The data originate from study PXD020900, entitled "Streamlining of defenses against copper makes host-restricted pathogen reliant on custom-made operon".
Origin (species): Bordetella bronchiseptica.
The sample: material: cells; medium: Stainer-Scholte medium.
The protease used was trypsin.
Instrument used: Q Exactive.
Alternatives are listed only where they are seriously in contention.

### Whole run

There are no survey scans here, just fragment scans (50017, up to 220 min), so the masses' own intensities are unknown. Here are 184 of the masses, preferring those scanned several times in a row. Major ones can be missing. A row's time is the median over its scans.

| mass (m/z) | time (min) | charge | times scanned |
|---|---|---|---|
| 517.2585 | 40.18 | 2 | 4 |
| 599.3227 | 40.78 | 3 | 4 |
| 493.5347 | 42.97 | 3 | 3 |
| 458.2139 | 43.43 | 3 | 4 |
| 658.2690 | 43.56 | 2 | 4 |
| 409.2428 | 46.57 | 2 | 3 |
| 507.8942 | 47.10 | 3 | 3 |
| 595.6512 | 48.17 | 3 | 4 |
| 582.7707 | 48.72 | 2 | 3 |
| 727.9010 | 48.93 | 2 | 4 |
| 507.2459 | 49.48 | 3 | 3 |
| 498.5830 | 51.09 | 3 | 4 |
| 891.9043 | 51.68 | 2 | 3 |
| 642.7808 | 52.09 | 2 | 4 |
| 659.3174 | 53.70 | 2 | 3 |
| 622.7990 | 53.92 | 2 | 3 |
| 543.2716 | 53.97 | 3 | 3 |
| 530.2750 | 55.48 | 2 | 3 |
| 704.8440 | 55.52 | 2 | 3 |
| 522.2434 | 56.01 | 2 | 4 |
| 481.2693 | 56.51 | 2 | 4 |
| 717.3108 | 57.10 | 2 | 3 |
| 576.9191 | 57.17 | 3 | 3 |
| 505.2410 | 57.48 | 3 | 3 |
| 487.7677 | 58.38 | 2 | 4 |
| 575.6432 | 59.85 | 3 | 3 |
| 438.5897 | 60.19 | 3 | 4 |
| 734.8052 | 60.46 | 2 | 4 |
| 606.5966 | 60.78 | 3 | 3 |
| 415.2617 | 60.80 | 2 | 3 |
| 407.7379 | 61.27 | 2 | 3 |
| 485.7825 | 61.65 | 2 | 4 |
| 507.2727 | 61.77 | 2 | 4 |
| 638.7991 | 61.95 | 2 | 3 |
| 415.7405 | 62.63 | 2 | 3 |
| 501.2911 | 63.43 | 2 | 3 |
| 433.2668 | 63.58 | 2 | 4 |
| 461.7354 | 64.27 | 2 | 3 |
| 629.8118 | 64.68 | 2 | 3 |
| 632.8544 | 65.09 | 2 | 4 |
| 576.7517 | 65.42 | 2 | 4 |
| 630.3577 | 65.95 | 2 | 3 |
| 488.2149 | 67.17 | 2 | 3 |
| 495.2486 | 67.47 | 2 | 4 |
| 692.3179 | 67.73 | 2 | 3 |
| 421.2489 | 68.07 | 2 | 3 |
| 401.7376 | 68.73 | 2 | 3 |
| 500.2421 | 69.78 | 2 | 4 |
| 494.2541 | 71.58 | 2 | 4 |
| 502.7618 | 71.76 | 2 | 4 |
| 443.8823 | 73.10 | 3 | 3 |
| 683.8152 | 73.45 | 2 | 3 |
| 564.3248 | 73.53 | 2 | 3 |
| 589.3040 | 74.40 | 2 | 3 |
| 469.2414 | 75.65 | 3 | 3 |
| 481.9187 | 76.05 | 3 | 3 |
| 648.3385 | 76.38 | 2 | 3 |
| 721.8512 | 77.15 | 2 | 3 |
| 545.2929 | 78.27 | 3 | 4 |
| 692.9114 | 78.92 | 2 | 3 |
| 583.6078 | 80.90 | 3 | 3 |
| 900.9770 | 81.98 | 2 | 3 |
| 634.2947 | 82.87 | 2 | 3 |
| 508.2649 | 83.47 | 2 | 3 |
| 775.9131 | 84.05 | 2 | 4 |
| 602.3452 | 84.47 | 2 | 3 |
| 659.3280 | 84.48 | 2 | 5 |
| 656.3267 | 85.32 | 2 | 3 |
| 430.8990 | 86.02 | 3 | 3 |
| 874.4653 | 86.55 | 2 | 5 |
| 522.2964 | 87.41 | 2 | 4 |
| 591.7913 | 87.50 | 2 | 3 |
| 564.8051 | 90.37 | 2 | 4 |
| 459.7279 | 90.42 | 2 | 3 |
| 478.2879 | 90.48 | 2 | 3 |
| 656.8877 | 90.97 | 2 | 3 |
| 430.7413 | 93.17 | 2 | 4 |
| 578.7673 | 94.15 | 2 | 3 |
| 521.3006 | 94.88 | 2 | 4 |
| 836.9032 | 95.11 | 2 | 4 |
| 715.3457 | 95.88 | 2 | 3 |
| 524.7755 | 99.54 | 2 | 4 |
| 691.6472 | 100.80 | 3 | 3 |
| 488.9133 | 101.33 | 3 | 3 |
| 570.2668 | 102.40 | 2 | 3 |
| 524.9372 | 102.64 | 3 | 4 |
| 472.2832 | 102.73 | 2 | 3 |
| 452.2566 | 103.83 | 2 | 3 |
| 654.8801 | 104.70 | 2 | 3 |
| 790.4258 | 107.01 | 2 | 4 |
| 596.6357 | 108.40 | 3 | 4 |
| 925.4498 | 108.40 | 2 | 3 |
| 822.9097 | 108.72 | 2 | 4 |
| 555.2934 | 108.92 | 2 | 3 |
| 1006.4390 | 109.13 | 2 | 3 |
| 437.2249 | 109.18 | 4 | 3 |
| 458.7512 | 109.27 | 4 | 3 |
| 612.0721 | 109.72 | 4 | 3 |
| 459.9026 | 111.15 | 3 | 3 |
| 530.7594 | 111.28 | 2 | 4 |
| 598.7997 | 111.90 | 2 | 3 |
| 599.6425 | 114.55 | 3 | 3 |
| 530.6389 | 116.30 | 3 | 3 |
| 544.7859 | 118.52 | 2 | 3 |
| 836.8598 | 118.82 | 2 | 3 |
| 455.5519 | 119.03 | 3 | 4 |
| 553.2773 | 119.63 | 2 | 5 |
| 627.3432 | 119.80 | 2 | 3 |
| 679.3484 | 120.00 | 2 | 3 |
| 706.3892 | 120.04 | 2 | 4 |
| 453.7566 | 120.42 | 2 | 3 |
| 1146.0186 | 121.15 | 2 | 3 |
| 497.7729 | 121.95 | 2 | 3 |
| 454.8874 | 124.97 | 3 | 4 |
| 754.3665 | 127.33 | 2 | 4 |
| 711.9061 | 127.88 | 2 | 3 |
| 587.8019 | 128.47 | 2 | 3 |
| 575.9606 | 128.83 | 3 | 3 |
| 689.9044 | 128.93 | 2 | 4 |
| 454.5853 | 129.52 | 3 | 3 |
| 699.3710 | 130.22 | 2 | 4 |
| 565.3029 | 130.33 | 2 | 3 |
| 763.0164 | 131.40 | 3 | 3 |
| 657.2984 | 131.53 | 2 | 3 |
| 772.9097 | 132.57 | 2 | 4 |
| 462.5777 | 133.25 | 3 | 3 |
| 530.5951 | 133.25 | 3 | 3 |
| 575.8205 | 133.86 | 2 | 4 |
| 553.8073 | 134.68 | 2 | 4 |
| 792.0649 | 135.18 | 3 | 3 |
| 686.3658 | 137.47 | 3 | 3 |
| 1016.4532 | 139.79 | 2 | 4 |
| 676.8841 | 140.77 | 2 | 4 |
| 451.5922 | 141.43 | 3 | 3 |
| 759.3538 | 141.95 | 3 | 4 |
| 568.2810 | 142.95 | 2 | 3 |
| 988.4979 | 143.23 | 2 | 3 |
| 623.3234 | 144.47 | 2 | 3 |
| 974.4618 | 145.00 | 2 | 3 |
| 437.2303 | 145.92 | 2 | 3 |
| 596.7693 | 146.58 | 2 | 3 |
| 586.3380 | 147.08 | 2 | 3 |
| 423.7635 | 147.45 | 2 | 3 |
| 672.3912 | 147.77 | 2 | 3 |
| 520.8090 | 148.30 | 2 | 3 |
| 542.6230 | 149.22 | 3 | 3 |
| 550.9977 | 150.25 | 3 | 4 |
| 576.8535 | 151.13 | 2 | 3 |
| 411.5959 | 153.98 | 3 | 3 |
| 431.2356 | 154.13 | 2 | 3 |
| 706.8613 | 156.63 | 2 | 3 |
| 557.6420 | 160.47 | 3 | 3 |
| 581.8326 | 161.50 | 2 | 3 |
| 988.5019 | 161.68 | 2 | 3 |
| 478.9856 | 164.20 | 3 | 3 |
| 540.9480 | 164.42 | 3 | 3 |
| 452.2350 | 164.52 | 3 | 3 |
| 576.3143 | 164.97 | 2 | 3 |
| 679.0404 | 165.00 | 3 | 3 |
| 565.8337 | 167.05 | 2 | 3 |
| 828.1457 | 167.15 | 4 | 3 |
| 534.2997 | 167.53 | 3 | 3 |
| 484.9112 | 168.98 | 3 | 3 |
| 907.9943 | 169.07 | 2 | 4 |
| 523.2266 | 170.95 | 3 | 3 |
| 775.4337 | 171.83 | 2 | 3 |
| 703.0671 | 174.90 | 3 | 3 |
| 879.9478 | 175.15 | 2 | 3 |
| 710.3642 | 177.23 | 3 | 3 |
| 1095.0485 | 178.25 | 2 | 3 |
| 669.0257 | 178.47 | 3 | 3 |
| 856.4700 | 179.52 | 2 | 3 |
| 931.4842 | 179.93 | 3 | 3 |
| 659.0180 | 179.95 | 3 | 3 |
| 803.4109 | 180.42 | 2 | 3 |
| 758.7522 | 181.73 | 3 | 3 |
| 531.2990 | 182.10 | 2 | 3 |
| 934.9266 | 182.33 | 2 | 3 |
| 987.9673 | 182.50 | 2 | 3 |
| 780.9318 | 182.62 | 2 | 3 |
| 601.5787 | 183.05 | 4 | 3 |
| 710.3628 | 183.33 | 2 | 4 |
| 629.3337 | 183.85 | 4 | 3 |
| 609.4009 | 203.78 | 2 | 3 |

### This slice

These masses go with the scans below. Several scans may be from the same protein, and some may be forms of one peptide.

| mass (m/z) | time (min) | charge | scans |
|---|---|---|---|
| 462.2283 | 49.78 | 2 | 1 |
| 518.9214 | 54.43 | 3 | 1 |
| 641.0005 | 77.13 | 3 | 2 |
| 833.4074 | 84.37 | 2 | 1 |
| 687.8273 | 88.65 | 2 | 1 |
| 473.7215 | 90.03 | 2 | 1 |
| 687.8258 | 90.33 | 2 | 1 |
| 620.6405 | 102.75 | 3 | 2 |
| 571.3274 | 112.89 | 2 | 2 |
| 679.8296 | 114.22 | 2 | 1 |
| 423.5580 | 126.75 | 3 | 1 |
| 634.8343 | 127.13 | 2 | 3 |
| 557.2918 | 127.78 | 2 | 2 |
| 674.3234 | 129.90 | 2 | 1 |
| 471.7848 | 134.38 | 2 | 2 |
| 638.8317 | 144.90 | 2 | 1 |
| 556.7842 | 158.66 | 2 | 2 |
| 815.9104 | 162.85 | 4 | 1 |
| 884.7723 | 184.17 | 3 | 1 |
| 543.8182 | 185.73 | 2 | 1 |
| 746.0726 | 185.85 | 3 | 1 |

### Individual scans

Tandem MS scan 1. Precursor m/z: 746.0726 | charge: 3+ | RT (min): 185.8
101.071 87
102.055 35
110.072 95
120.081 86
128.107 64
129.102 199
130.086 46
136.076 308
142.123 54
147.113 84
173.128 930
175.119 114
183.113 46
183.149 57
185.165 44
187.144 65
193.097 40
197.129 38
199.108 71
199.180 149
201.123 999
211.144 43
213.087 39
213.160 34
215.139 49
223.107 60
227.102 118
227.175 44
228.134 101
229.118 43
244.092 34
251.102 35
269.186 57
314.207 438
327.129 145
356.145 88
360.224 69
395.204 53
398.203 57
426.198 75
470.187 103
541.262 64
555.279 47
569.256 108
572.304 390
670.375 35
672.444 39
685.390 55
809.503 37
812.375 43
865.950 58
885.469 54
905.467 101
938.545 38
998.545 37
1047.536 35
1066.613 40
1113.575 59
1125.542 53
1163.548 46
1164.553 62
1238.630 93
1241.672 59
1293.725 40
Hits: {"TVLIPEENVKDLAEIPDNVK": "near certain, 99%"}
From: Lon protease (lon_2, A0ABR4R9Y2)
Fragment ions: [(147.113, "y1 +K"), (360.224, "y3 +NV"), (572.304, "y5 +PD"), (685.390, "y6 +I"), (885.469, "y8 +AE"), (998.545, "y9 +L"), (1113.575, "y10 +D"), (1241.672, "y11 +K"), (905.467, "y16^2+"), (201.123, "b2 +TV"), (314.207, "b3 +L"), (129.102, "y1-H2O"), (130.086, "y1-NH3"), (555.279, "y5-NH3"), (183.113, "b2-H2O"), (173.128, "a2"), (183.149, "internal-IP-CO"), (185.165, "internal-VL-CO"), (199.108, "internal-PE-CO"), (199.180, "internal-LI-CO"), (211.144, "internal-IP"), (213.087, "internal-PD"), (213.160, "internal-VL"), (227.102, "internal-PE"), (227.175, "internal-LI"), (229.118, "internal-DL"), (244.092, "internal-EN"), (327.129, "internal-PDN"), (356.145, "internal-PEE"), (426.198, "internal-PDNV"), (470.187, "internal-PEEN"), (569.256, "internal-PEENV"), (102.055, "E immonium")]
Apparently also in the isolation window: LTNGYEVISYIGGEGHNLQEHSVVLVR, charge 4, m/z 746.64; its peaks: y1 175.119, b2 215.139, y6 672.444, y7 809.503, y8 938.545, y11 1293.725

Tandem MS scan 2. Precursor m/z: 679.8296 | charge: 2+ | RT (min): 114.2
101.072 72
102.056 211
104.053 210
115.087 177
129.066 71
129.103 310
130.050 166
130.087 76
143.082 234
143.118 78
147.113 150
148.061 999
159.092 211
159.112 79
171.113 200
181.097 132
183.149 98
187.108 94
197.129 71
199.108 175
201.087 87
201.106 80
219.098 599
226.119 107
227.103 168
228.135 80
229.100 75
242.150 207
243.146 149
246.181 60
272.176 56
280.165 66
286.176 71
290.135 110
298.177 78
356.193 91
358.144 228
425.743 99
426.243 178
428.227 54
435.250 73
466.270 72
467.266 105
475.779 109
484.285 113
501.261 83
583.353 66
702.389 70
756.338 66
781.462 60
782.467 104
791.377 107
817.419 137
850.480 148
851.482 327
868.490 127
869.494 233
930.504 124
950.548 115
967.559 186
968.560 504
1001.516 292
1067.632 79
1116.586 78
Hits: {"MPEPLSEEEAVK": "very likely, 90%"}
From: Lon protease (lon_2, A0ABR4R9Y2)
Fragment ions: [(147.113, "y1 +K"), (246.181, "y2 +V"), (791.377, "y7"), (1001.516, "y9 +PL"), (501.261, "y9^2+"), (229.100, "b2 +MP"), (358.144, "b3 +E"), (129.103, "y1-H2O"), (130.087, "y1-NH3"), (201.106, "a2"), (102.056, "E immonium"), (104.053, "M immonium")]
Apparently also in the isolation window: GALNKPTVSVVAAE, charge 2, m/z 678.38; its peaks: b2 129.066, y1 148.061, y2 219.098, b3 242.150, y3 290.135, b4 356.193, b5 484.285, b8 781.462, b9 868.490, b10 967.559

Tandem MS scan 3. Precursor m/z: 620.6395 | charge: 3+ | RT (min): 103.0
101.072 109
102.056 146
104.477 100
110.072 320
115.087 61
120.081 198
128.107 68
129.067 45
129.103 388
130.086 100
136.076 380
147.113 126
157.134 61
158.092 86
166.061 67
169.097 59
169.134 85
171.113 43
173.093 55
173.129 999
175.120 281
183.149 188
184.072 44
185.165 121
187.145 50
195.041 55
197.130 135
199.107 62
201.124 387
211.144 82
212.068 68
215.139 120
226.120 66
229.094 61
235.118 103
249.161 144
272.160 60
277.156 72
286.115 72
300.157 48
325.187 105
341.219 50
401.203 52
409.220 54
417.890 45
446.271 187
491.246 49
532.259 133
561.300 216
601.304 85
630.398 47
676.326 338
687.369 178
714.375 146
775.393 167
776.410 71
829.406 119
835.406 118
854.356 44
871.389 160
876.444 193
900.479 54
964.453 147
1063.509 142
Hits: {"NNGVKDNELTVDDSALR": "near certain, 99%"}
From: Lon protease (lon_2, A0ABR4R9Y2)
Fragment ions: [(175.120, "y1 +R"), (446.271, "y4 +SAL"), (561.300, "y5 +D"), (676.326, "y6 +D"), (775.393, "y7 +V"), (876.444, "y8 +T"), (229.094, "b2 +NN"), (286.115, "b3 +G"), (871.389, "b8"), (158.092, "y1-NH3"), (212.068, "b2-NH3"), (854.356, "b8-NH3"), (272.160, "internal-SAL"), (102.056, "E immonium")]
Apparently also in the isolation window: GAPLNVPVTQDK, charge 2, m/z 619.84; its peaks: b2 129.067, y1 147.113, b3 226.120, y4 491.246, y6 687.369, y8 900.479

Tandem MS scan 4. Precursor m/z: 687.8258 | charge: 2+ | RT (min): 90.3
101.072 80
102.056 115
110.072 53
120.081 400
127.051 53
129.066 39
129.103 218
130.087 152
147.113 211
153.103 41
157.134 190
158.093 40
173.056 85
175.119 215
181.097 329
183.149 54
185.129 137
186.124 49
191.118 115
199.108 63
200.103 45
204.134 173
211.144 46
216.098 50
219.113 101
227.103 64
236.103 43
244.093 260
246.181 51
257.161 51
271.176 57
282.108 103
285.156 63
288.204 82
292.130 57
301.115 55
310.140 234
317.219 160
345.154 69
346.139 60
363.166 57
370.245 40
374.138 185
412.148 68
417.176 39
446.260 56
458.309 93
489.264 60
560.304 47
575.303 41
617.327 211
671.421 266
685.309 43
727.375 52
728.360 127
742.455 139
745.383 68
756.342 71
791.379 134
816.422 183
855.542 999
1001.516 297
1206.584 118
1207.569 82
Against scan 2, the neutral mass is about 15.99 Da heavier. Recurring here: that scan's y1, y2, y7 and y9. Moved by the same mass: scan 2's b3 to 374.138.
Hits: {"M(ox)PEPLSEEEAVK": "near certain, 99%"}
From: Lon protease (lon_2, A0ABR4R9Y2)
Fragment ions: [(147.113, "y1 +K"), (246.181, "y2 +V"), (317.219, "y3 +A"), (446.260, "y4 +E"), (575.303, "y5 +E"), (791.379, "y7 +SE"), (1001.516, "y9 +PL"), (374.138, "b3 +M(ox)PE"), (129.103, "y1-H2O"), (130.087, "y1-NH3"), (181.097, "b2-CH4SO"), (310.140, "b3-CH4SO"), (346.139, "a3"), (102.056, "E immonium")]

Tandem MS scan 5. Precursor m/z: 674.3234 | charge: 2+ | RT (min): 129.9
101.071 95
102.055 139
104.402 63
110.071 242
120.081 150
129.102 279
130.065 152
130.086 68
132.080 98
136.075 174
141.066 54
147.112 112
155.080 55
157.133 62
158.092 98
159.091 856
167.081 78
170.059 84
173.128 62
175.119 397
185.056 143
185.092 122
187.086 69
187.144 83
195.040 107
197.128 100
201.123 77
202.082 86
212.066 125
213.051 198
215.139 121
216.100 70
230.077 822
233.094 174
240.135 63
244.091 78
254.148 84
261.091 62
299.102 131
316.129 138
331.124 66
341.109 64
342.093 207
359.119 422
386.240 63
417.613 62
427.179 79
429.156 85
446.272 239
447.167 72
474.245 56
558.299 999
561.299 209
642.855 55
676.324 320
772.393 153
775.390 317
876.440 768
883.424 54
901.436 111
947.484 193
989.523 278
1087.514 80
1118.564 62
Compared with scan 3, the neutral mass is about 512.26 Da lighter. Recurring here: that scan's y1, y4, y5, y6, y7 and y8. Moved by the same mass: that scan's b8 to 359.119 (b3 here).
Hits: {"DNELTVDDSALR": "near certain, 99%"}
From: Lon protease (lon_2, A0ABR4R9Y2)
Fragment ions: [(175.119, "y1 +R"), (446.272, "y4 +SAL"), (561.299, "y5 +D"), (676.324, "y6 +D"), (775.390, "y7 +V"), (876.440, "y8 +T"), (989.523, "y9 +L"), (1118.564, "y10 +E"), (230.077, "b2 +DN"), (359.119, "b3 +E"), (158.092, "y1-NH3"), (212.066, "b2-H2O"), (213.051, "b2-NH3"), (341.109, "b3-H2O"), (342.093, "b3-NH3"), (202.082, "a2"), (331.124, "a3"), (173.128, "internal-TV-CO"), (187.144, "internal-LT-CO"), (197.128, "internal-LT-H2O"), (201.123, "internal-TV"), (215.139, "internal-LT"), (244.091, "internal-NE"), (102.055, "E immonium")]

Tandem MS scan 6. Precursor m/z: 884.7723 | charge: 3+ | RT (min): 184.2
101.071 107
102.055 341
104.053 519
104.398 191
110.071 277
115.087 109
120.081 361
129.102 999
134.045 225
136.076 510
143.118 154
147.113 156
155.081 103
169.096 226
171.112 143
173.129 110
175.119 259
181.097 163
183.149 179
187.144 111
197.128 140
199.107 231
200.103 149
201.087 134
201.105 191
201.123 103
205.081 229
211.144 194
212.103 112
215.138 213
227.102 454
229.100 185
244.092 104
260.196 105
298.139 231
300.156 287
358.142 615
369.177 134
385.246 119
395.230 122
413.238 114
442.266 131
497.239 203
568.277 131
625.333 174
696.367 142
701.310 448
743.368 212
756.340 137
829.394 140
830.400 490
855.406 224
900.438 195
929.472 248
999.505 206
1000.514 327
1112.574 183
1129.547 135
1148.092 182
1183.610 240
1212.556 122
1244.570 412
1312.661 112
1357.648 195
Compared with scan 2, this peptide measures about 1293.65 Da heavier. Recurring here: that scan's b2 and b3. Moved by the same mass, divided by the ion's charge: scan 2's y9^2+ to 1148.092 (y23^2+ here).
Hits: {"MPEPLSEEEAVKEAIVAKPAEAGAAD": "near certain, 99%"}
From: Lon protease (lon_2, A0ABR4R9Y2)
Fragment ions: [(134.045, "y1 +D"), (205.081, "y2 +A"), (701.310, "y8"), (829.394, "y9 +K"), (900.438, "y10 +A"), (999.505, "y11 +V"), (1112.574, "y12 +I"), (1183.610, "y13 +A"), (1312.661, "y14 +E"), (1148.092, "y23^2+"), (229.100, "b2 +MP"), (358.142, "b3 +E"), (568.277, "b5 +PL"), (1212.556, "b11"), (201.105, "a2"), (200.103, "internal-AGA"), (298.139, "internal-PAE"), (300.156, "internal-EAV"), (369.177, "internal-PAEA"), (413.238, "internal-EAIV"), (442.266, "internal-KEAI"), (102.055, "E immonium"), (104.053, "M immonium")]

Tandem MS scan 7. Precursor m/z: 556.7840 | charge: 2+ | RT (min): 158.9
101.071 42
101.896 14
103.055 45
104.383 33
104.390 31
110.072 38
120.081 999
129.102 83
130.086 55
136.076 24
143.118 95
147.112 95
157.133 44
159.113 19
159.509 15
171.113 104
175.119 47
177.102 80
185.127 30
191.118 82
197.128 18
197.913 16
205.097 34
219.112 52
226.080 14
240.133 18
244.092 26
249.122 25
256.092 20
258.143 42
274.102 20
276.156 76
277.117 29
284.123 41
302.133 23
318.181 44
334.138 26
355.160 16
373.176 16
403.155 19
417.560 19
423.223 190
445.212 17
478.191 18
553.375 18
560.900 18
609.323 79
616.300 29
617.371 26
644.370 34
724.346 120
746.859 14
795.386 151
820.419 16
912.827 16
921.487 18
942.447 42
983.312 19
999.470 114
Hits: {"LGFADSVFEK": "near certain, 99%"}
From: Lon protease (lon_2, A0ABR4R9Y2)
Fragment ions: [(147.112, "y1 +K"), (276.156, "y2 +E"), (423.223, "y3 +F"), (609.323, "y5 +SV"), (724.346, "y6 +D"), (795.386, "y7 +A"), (942.447, "y8 +F"), (999.470, "y9 +G"), (171.113, "b2 +LG"), (318.181, "b3 +F"), (129.102, "y1-H2O"), (130.086, "y1-NH3"), (258.143, "y2-H2O"), (143.118, "a2"), (177.102, "internal-GF-CO"), (191.118, "internal-FA-CO"), (205.097, "internal-GF"), (219.112, "internal-FA"), (249.122, "internal-FE-CO"), (256.092, "internal-ADS-H2O"), (274.102, "internal-ADS"), (277.117, "internal-FE"), (284.123, "internal-DSV-H2O"), (302.133, "internal-DSV"), (334.138, "internal-FAD"), (120.081, "F immonium")]

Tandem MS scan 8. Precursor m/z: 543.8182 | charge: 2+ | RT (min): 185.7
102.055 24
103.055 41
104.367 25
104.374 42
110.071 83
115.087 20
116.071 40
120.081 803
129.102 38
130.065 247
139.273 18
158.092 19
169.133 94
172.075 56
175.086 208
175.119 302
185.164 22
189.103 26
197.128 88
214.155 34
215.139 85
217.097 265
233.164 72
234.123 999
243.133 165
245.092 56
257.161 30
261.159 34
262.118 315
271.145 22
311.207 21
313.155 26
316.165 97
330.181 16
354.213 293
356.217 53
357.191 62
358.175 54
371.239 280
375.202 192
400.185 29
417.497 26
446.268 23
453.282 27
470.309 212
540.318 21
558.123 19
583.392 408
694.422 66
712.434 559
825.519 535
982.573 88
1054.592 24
Hits: {"NFLEIVPVR": "near certain, 99%"}
From: Lon protease (lon_2, A0ABR4R9Y2)
Fragment ions: [(175.119, "y1 +R"), (371.239, "y3 +PV"), (470.309, "y4 +V"), (583.392, "y5 +I"), (712.434, "y6 +E"), (825.519, "y7 +L"), (262.118, "b2 +NF"), (375.202, "b3 +L"), (158.092, "y1-NH3"), (257.161, "y2-NH3"), (354.213, "y3-NH3"), (453.282, "y4-NH3"), (694.422, "y6-H2O"), (245.092, "b2-NH3"), (357.191, "b3-H2O"), (358.175, "b3-NH3"), (234.123, "a2"), (169.133, "internal-VP-CO"), (197.128, "internal-VP"), (215.139, "internal-LE-CO"), (233.164, "internal-FL-CO"), (243.133, "internal-LE"), (261.159, "internal-FL"), (356.217, "internal-LEI"), (102.055, "E immonium"), (120.081, "F immonium")]

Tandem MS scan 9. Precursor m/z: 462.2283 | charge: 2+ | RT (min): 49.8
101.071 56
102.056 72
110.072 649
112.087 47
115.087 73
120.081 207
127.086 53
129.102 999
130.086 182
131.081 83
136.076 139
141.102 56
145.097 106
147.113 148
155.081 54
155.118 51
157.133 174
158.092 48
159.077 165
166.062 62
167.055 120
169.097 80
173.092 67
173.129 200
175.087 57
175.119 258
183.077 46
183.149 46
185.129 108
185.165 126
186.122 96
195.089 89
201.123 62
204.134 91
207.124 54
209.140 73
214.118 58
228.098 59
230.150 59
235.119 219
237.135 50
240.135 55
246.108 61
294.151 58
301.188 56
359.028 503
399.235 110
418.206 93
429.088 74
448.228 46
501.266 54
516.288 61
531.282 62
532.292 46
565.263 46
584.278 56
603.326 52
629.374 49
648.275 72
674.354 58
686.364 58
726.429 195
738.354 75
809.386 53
Hits: {"TGSLGDVM(ox)K": "very likely, 90%"}
From: Lon protease (lon_2, A0ABR4R9Y2)
Fragment ions: [(147.113, "y1 +K"), (294.151, "y2 +M(ox)"), (565.263, "y5 +GDV"), (159.077, "b2 +TG"), (246.108, "b3 +S"), (129.102, "y1-H2O"), (130.086, "y1-NH3"), (230.150, "y2-CH4SO"), (501.266, "y5-CH4SO"), (228.098, "b3-H2O"), (131.081, "a2")]

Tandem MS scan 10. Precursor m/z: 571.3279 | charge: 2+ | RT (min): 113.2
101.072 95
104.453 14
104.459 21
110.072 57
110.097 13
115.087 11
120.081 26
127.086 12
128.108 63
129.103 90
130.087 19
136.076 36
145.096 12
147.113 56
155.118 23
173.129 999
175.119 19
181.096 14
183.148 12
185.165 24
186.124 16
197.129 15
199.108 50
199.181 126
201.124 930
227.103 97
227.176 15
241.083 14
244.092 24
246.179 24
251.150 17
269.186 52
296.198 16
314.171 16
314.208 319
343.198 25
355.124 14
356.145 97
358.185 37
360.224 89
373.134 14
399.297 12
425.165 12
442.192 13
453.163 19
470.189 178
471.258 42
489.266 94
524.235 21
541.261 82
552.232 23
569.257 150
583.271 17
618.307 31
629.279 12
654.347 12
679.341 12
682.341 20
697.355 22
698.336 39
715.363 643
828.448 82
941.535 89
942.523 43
Compared with scan 1, this peptide measures about 1094.55 Da lighter. Recurring here: scan 1's b2, b3, y1 and y3. Moved by the same mass, divided by the ion's charge: scan 1's y16^2+ to 358.185 (y6^2+ here).
Hits: {"TVLIPEENVK": "near certain, 99%"}
From: Lon protease (lon_2, A0ABR4R9Y2)
Fragment ions: [(147.113, "y1 +K"), (246.179, "y2 +V"), (360.224, "y3 +N"), (489.266, "y4 +E"), (618.307, "y5 +E"), (715.363, "y6 +P"), (358.185, "y6^2+"), (828.448, "y7 +I"), (941.535, "y8 +L"), (201.124, "b2 +TV"), (314.208, "b3 +L"), (129.103, "y1-H2O"), (130.087, "y1-NH3"), (343.198, "y3-NH3"), (471.258, "y4-H2O"), (697.355, "y6-H2O"), (698.336, "y6-NH3"), (296.198, "b3-H2O"), (173.129, "a2"), (199.108, "internal-PE-CO"), (199.181, "internal-LI-CO"), (227.103, "internal-PE"), (227.176, "internal-LI"), (244.092, "internal-EN"), (355.124, "internal-EEN-H2O"), (356.145, "internal-PEE"), (373.134, "internal-EEN"), (470.189, "internal-PEEN"), (569.257, "internal-PEENV")]

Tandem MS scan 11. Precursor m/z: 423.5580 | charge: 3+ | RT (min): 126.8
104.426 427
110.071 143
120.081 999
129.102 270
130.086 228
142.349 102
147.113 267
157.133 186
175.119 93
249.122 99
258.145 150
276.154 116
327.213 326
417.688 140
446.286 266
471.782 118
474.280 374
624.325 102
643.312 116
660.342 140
Compared with scan 7, the neutral mass is about 156.10 Da heavier. Recurring here: scan 7's y1 and y2. Moved by the same mass: scan 7's b2 to 327.213 (b3 here), b3 to 474.280 (b4 here).
Hits: {"RLGFADSVFEK": "near certain, 99%"}
From: Lon protease (lon_2, A0ABR4R9Y2)
Fragment ions: [(147.113, "y1 +K"), (276.154, "y2 +E"), (327.213, "b3 +RLG"), (474.280, "b4 +F"), (660.342, "b6 +AD"), (129.102, "y1-H2O"), (130.086, "y1-NH3"), (258.145, "y2-H2O"), (643.312, "b6-NH3"), (446.286, "a4"), (120.081, "F immonium")]

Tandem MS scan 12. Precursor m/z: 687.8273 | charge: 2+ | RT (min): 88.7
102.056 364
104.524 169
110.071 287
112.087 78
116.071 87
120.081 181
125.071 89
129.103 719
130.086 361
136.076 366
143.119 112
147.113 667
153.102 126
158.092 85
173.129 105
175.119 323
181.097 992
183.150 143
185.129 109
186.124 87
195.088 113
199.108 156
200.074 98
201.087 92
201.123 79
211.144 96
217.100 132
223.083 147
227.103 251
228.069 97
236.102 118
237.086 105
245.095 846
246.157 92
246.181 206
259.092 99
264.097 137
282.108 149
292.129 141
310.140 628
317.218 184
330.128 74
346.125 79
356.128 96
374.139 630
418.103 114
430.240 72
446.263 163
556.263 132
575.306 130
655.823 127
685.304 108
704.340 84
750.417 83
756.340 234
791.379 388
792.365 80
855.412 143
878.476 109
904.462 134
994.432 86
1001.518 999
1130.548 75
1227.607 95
Same precursor as scan 4, but 2 min earlier. Recurring here: scan 4's b3, y1, y2, y3, y4, y5, y7 and y9.
Hits: {"M(ox)PEPLSEEEAVK": "near certain, 99%"}
From: Lon protease (lon_2, A0ABR4R9Y2)
Fragment ions: [(147.113, "y1 +K"), (246.181, "y2 +V"), (317.218, "y3 +A"), (446.263, "y4 +E"), (575.306, "y5 +E"), (704.340, "y6 +E"), (791.379, "y7 +S"), (904.462, "y8 +L"), (1001.518, "y9 +P"), (1130.548, "y10 +E"), (1227.607, "y11 +P"), (245.095, "b2 +M(ox)P"), (374.139, "b3 +E"), (129.103, "y1-H2O"), (130.086, "y1-NH3"), (181.097, "b2-CH4SO"), (310.140, "b3-CH4SO"), (356.128, "b3-H2O"), (994.432, "b9-CH4SO"), (217.100, "a2"), (655.823, "prec-CH4SO^2+"), (330.128, "internal-EEA"), (346.125, "internal-SEE"), (556.263, "internal-PLSEE"), (685.304, "internal-PLSEEE"), (102.056, "E immonium")]

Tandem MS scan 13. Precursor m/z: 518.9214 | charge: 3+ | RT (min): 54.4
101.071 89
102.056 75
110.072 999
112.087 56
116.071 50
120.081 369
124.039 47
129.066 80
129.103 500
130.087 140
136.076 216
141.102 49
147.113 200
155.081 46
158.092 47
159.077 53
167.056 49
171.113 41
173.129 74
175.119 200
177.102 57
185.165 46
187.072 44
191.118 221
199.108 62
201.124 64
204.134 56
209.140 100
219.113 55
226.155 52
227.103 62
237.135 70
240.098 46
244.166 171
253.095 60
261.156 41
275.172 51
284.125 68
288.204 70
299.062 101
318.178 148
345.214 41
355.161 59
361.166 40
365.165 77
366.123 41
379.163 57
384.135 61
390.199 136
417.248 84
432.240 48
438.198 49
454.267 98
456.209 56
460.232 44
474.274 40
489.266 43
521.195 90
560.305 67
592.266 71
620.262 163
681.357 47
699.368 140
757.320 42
Hits: {"HDMHVHVPEGATPK": "near certain, 99%"}
From: Lon protease (lon_2, A0ABR4R9Y2)
Fragment ions: [(147.113, "y1 +K"), (244.166, "y2 +P"), (345.214, "y3 +T"), (699.368, "y7"), (253.095, "b2 +HD"), (384.135, "b3 +M"), (521.195, "b4 +H"), (620.262, "b5 +V"), (757.320, "b6 +H"), (379.163, "b6^2+"), (129.103, "y1-H2O"), (130.087, "y1-NH3"), (226.155, "y2-H2O"), (681.357, "y7-H2O"), (366.123, "b3-H2O"), (592.266, "a5"), (284.125, "internal-PEG"), (355.161, "internal-PEGA"), (456.209, "internal-PEGAT"), (102.056, "E immonium"), (110.072, "H immonium")]

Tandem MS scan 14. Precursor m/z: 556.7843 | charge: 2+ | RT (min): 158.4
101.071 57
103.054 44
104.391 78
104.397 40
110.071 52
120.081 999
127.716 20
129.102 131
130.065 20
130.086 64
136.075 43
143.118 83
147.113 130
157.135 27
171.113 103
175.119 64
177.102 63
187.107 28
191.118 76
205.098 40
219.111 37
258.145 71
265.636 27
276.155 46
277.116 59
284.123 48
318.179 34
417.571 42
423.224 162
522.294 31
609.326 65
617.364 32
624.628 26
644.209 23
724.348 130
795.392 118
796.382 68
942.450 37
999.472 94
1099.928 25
Same precursor as scan 7. The peaks in common include that scan's y1, y2, y3, y5, y6, y7, y8 and y9.
Hits: {"LGFADSVFEK": "near certain, 99%"}
From: Lon protease (lon_2, A0ABR4R9Y2)
Fragment ions: [(147.113, "y1 +K"), (276.155, "y2 +E"), (423.224, "y3 +F"), (522.294, "y4 +V"), (609.326, "y5 +S"), (724.348, "y6 +D"), (795.392, "y7 +A"), (942.450, "y8 +F"), (999.472, "y9 +G"), (171.113, "b2 +LG"), (318.179, "b3 +F"), (129.102, "y1-H2O"), (130.086, "y1-NH3"), (258.145, "y2-H2O"), (143.118, "a2"), (177.102, "internal-GF-CO"), (187.107, "internal-SV"), (191.118, "internal-FA-CO"), (205.098, "internal-GF"), (219.111, "internal-FA"), (277.116, "internal-FE"), (120.081, "F immonium")]

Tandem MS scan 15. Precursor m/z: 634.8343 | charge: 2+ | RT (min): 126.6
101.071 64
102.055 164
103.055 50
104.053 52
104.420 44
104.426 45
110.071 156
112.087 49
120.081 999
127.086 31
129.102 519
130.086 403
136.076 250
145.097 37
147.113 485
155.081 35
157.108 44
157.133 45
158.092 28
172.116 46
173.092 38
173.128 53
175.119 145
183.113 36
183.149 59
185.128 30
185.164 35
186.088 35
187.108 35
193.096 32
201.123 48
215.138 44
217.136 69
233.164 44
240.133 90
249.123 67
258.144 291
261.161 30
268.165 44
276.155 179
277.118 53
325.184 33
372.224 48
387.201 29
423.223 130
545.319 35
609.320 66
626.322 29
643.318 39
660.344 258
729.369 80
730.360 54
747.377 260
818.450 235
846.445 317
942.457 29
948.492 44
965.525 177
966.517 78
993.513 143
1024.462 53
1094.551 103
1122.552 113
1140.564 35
Same neutral mass as scan 11, at another charge and at about the same time. Recurring here: scan 11's b6, y1 and y2.
Hits: {"RLGFADSVFEK": "near certain, 99%"}
From: Lon protease (lon_2, A0ABR4R9Y2)
Fragment ions: [(147.113, "y1 +K"), (276.155, "y2 +E"), (423.223, "y3 +F"), (609.320, "y5 +SV"), (942.457, "y8 +FAD"), (545.319, "b5"), (660.344, "b6 +D"), (747.377, "b7 +S"), (846.445, "b8 +V"), (993.513, "b9 +F"), (1122.552, "b10 +E"), (129.102, "y1-H2O"), (130.086, "y1-NH3"), (258.144, "y2-H2O"), (1094.551, "y10-H2O"), (643.318, "b6-NH3"), (729.369, "b7-H2O"), (818.450, "a8"), (626.322, "prec-NH3^2+"), (187.108, "internal-SV"), (249.123, "internal-FE-CO"), (277.118, "internal-FE"), (102.055, "E immonium"), (112.087, "R-NH3 immonium"), (120.081, "F immonium")]

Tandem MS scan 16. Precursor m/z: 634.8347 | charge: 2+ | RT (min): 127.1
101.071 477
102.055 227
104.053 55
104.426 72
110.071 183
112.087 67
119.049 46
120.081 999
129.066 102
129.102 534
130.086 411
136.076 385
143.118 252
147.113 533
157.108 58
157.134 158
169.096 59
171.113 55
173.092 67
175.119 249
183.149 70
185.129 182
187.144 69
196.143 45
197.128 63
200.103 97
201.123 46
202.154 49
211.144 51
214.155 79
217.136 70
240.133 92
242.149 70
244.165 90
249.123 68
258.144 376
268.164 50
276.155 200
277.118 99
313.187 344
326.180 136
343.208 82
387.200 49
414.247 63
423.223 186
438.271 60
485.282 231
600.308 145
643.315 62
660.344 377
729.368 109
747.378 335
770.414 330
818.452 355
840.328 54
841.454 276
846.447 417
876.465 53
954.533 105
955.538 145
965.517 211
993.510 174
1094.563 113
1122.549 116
Same precursor as scan 15. Shared peaks include that scan's b6, b7, b8, b9, b10, y1, y2 and y3.
Hits: {"RLGFADSVFEK": "near certain, 99%"}
From: Lon protease (lon_2, A0ABR4R9Y2)
Fragment ions: [(147.113, "y1 +K"), (276.155, "y2 +E"), (423.223, "y3 +F"), (660.344, "b6"), (747.378, "b7 +S"), (846.447, "b8 +V"), (993.510, "b9 +F"), (1122.549, "b10 +E"), (129.102, "y1-H2O"), (130.086, "y1-NH3"), (258.144, "y2-H2O"), (643.315, "b6-NH3"), (729.368, "b7-H2O"), (818.452, "a8"), (965.517, "a9"), (1094.563, "a10"), (102.055, "E immonium"), (112.087, "R-NH3 immonium"), (120.081, "F immonium")]

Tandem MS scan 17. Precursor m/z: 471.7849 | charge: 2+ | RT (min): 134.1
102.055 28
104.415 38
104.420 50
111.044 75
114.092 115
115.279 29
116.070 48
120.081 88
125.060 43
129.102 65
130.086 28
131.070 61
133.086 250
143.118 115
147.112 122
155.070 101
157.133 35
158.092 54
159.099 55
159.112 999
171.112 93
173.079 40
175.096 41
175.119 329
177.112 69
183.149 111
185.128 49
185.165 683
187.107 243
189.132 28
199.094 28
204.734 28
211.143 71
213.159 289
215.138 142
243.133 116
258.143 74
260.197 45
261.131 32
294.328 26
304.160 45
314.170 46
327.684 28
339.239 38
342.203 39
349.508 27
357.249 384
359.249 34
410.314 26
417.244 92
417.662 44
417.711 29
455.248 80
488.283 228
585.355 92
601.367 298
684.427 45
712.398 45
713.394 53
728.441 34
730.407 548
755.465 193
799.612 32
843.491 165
Hits: {"VLELALER": "near certain, 99%"}
From: Lon protease (lon_2, A0ABR4R9Y2)
Fragment ions: [(175.119, "y1 +R"), (304.160, "y2 +E"), (417.244, "y3 +L"), (488.283, "y4 +A"), (601.367, "y5 +L"), (730.407, "y6 +E"), (843.491, "y7 +L"), (213.159, "b2 +VL"), (342.203, "b3 +E"), (158.092, "y1-NH3"), (712.398, "y6-H2O"), (185.165, "a2"), (314.170, "internal-ELA"), (102.055, "E immonium")]

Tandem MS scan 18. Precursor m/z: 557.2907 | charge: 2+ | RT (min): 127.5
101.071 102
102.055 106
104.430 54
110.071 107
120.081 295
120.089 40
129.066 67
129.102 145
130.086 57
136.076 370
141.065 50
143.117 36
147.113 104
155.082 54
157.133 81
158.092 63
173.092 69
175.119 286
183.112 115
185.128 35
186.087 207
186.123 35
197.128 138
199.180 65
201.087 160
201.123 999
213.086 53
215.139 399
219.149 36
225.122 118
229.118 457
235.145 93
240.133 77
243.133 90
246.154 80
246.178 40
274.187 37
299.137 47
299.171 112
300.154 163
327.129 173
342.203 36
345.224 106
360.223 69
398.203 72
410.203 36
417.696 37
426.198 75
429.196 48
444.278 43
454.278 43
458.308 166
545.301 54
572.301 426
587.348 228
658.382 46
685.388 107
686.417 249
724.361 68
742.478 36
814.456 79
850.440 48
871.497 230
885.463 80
Against scan 1, this peptide measures about 1122.63 Da lighter. Recurring here: scan 1's y1, y3, y5, y6 and y8.
Hits: {"DLAEIPDNVK": "near certain, 99%"}
From: Lon protease (lon_2, A0ABR4R9Y2)
Fragment ions: [(147.113, "y1 +K"), (246.178, "y2 +V"), (360.223, "y3 +N"), (572.301, "y5 +PD"), (685.388, "y6 +I"), (885.463, "y8 +AE"), (229.118, "b2 +DL"), (300.154, "b3 +A"), (429.196, "b4 +E"), (129.102, "y1-H2O"), (130.086, "y1-NH3"), (201.123, "a2"), (327.129, "internal-PDN"), (426.198, "internal-PDNV"), (102.055, "E immonium")]
Apparently also in the isolation window: ELGQVEIAVR, charge 2, m/z 557.32; its peaks: y1 175.119, b2 243.133, y2 274.187, y3 345.224, y4 458.308, y5 587.348, y6 686.417, y8 871.497

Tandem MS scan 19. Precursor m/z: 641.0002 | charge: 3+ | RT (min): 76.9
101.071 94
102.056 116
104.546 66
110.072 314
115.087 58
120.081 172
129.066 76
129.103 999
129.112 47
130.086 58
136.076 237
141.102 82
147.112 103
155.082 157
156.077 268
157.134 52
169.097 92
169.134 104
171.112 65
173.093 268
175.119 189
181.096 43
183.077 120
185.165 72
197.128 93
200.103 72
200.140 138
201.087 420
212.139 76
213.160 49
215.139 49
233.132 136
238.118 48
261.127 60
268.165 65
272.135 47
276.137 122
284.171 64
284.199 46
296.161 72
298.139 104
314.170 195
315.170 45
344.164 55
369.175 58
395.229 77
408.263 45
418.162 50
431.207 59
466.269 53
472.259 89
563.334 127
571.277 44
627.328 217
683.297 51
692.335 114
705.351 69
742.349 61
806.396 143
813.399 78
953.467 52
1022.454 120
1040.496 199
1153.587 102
Hits: {"EAIVAKPAEAGAADPVM(ox)KH": "near certain, 99%"}
From: Lon protease (lon_2, A0ABR4R9Y2)
Fragment ions: [(156.077, "y1 +H"), (284.171, "y2 +K"), (431.207, "y3 +M(ox)"), (627.328, "y5 +PV"), (742.349, "y6 +D"), (813.399, "y7 +A"), (571.277, "y11^2+"), (201.087, "b2 +EA"), (314.170, "b3 +I"), (563.334, "y5-CH4SO"), (183.077, "b2-H2O"), (296.161, "b3-H2O"), (395.229, "b4-H2O"), (466.269, "b5-H2O"), (102.056, "a1"), (173.093, "a2"), (200.103, "internal-AGA"), (284.199, "internal-AIV"), (298.139, "internal-PAE"), (344.164, "internal-PVM(ox)"), (369.175, "internal-PAEA"), (472.259, "internal-PVM(ox)K"), (110.072, "H immonium")]
Apparently also in the isolation window: KLSFTGSTEVGR, charge 2, m/z 641.34; its peaks: y1 175.119, y7 705.351, y8 806.396, y9 953.467, y10 1040.496, y11 1153.587

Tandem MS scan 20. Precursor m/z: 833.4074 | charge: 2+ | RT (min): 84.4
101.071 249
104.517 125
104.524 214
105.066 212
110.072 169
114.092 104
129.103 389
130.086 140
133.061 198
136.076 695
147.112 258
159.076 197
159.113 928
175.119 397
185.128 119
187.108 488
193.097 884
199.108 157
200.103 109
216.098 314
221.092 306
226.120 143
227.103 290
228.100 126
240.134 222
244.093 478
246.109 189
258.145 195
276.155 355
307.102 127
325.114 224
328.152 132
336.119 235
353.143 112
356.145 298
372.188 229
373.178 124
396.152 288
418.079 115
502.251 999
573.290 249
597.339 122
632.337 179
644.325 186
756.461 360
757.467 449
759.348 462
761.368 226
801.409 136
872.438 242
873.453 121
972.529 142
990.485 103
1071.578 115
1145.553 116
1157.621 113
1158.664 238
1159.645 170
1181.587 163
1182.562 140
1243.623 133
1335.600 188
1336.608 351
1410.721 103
Hits: {"TGSLGDVM(ox)KESVEAAR": "very likely, 90%"}
From: Lon protease (lon_2, A0ABR4R9Y2)
Fragment ions: [(175.119, "y1 +R"), (632.337, "y6"), (761.368, "y7 +E"), (159.076, "b2 +TG"), (246.109, "b3 +S"), (872.438, "y8-NH3"), (1071.578, "y10-CH4SO"), (1243.623, "y12-CH4SO"), (228.100, "b3-H2O"), (801.409, "prec-CH4SO^2+")]

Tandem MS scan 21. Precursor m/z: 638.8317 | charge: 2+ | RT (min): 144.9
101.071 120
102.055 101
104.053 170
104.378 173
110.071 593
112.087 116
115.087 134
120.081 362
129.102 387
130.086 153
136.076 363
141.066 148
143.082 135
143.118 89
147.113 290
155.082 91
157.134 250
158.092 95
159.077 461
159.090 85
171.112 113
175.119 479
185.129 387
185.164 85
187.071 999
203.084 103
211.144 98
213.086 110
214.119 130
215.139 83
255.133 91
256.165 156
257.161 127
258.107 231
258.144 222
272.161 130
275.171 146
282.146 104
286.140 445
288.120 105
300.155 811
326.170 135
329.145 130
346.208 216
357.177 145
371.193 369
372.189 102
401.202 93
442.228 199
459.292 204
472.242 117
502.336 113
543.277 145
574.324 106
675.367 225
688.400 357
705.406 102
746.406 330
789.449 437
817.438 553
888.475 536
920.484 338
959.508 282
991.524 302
Hits: {"ADVAMTGEITLR": "near certain, 99%"}
From: Lon protease (lon_2, A0ABR4R9Y2)
Fragment ions: [(175.119, "y1 +R"), (502.336, "y4 +ITL"), (688.400, "y6 +GE"), (789.449, "y7 +T"), (920.484, "y8 +M"), (991.524, "y9 +A"), (187.071, "b2 +AD"), (286.140, "b3 +V"), (357.177, "b4 +A"), (158.092, "y1-NH3"), (159.077, "a2"), (258.144, "a3"), (282.146, "internal-GEI-H2O"), (288.120, "internal-TGE"), (300.155, "internal-GEI"), (401.202, "internal-TGEI"), (102.055, "E immonium"), (104.053, "M immonium"), (112.087, "R-NH3 immonium")]

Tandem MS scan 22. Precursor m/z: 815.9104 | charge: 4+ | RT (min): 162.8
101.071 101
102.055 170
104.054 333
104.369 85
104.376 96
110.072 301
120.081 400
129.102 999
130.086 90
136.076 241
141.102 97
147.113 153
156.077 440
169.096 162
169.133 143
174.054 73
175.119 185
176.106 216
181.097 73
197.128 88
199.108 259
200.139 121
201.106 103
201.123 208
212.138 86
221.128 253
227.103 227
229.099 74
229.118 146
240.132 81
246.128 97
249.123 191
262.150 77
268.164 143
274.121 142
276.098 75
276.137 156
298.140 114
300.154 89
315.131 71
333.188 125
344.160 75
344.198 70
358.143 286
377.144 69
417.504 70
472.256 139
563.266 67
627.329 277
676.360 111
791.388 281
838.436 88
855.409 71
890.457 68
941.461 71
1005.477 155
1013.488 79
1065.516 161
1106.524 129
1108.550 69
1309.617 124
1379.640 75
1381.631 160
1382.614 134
Against scan 6, the neutral mass is about 608.32 Da heavier. Shared peaks include that scan's b2 and b3. Moved by the same mass: that scan's y8 to 1309.617 (y13 here).
Hits: {"MPEPLSEEEAVKEAIVAKPAEAGAADPVM(ox)KH": "toss-up, 60%"}
From: Lon protease (lon_2, A0ABR4R9Y2), if the peptide is right
Fragment ions: [(156.077, "y1 +H"), (627.329, "y5"), (941.461, "y9"), (1309.617, "y13"), (229.099, "b2 +MP"), (358.143, "b3 +E"), (201.106, "a2"), (102.055, "E immonium"), (104.054, "M immonium"), (110.072, "H immonium")]

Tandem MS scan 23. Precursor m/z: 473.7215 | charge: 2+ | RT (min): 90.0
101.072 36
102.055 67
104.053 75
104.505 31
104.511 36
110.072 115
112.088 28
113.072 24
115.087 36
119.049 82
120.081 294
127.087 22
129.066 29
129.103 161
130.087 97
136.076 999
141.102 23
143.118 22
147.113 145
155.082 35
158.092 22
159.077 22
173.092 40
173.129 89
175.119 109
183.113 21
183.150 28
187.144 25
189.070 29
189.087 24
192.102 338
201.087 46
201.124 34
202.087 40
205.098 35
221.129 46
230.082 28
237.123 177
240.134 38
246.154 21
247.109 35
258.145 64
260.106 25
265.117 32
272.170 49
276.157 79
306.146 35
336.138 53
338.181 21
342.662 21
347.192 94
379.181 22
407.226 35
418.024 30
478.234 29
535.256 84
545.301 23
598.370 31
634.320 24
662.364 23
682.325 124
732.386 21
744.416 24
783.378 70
Hits: {"YTFGMAEK": "near certain, 99%"}
From: Lon protease (lon_2, A0ABR4R9Y2)
Fragment ions: [(147.113, "y1 +K"), (276.157, "y2 +E"), (347.192, "y3 +A"), (478.234, "y4 +M"), (535.256, "y5 +G"), (682.325, "y6 +F"), (783.378, "y7 +T"), (265.117, "b2 +YT"), (129.103, "y1-H2O"), (130.087, "y1-NH3"), (258.145, "y2-H2O"), (247.109, "b2-H2O"), (237.123, "a2"), (173.092, "internal-AE-CO"), (189.070, "internal-GM"), (201.087, "internal-AE"), (205.098, "internal-FG"), (260.106, "internal-GMA"), (306.146, "internal-TFG"), (336.138, "internal-FGM"), (102.055, "E immonium"), (104.053, "M immonium"), (120.081, "F immonium"), (136.076, "Y immonium")]

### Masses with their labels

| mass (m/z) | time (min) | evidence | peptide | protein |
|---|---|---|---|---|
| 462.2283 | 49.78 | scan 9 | TGSLGDVM(ox)K | Lon protease (A0ABR4R9Y2) |
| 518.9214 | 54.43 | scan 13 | HDMHVHVPEGATPK | Lon protease (A0ABR4R9Y2) |
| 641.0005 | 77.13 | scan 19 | EAIVAKPAEAGAADPVM(ox)KH | Lon protease (A0ABR4R9Y2) |
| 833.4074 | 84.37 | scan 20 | TGSLGDVM(ox)KESVEAAR | Lon protease (A0ABR4R9Y2) |
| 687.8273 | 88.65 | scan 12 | M(ox)PEPLSEEEAVK | Lon protease (A0ABR4R9Y2) |
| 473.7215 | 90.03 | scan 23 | YTFGMAEK | Lon protease (A0ABR4R9Y2) |
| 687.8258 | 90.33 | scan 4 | M(ox)PEPLSEEEAVK | Lon protease (A0ABR4R9Y2) |
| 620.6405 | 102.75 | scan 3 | NNGVKDNELTVDDSALR | Lon protease (A0ABR4R9Y2) |
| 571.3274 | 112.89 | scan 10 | TVLIPEENVK | Lon protease (A0ABR4R9Y2) |
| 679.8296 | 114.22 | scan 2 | MPEPLSEEEAVK | Lon protease (A0ABR4R9Y2) |
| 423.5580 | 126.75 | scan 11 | RLGFADSVFEK | Lon protease (A0ABR4R9Y2) |
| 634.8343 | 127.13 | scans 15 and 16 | RLGFADSVFEK | Lon protease (A0ABR4R9Y2) |
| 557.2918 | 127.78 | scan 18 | DLAEIPDNVK | Lon protease (A0ABR4R9Y2) |
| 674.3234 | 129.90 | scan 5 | DNELTVDDSALR | Lon protease (A0ABR4R9Y2) |
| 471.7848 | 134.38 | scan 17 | VLELALER | Lon protease (A0ABR4R9Y2) |
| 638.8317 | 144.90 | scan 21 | ADVAMTGEITLR | Lon protease (A0ABR4R9Y2) |
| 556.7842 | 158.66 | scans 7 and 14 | LGFADSVFEK | Lon protease (A0ABR4R9Y2) |
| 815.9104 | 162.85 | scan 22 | MPEPLSEEEAVKEAIVAKPAEAGAADPVM(ox)KH (uncertain) | Lon protease (A0ABR4R9Y2), if the peptide is right |
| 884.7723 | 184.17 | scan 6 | MPEPLSEEEAVKEAIVAKPAEAGAAD | Lon protease (A0ABR4R9Y2) |
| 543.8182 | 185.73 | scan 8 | NFLEIVPVR | Lon protease (A0ABR4R9Y2) |
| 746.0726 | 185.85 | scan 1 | TVLIPEENVKDLAEIPDNVK | Lon protease (A0ABR4R9Y2) |

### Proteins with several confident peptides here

- Scans 1, 2, 3, 4, 5, 6, 7, 8, 9, 10, 11, 12, 13, 14, 15, 16, 17, 18, 19, 20, 21 and 23: 17 peptides of Lon protease (lon_2, A0ABR4R9Y2). These scans cover residues 515-531, 597-604, 640-655, 664-688, 712-723, 746-774 and 779-817 of its 817 residues. Scan 22 may belong here too.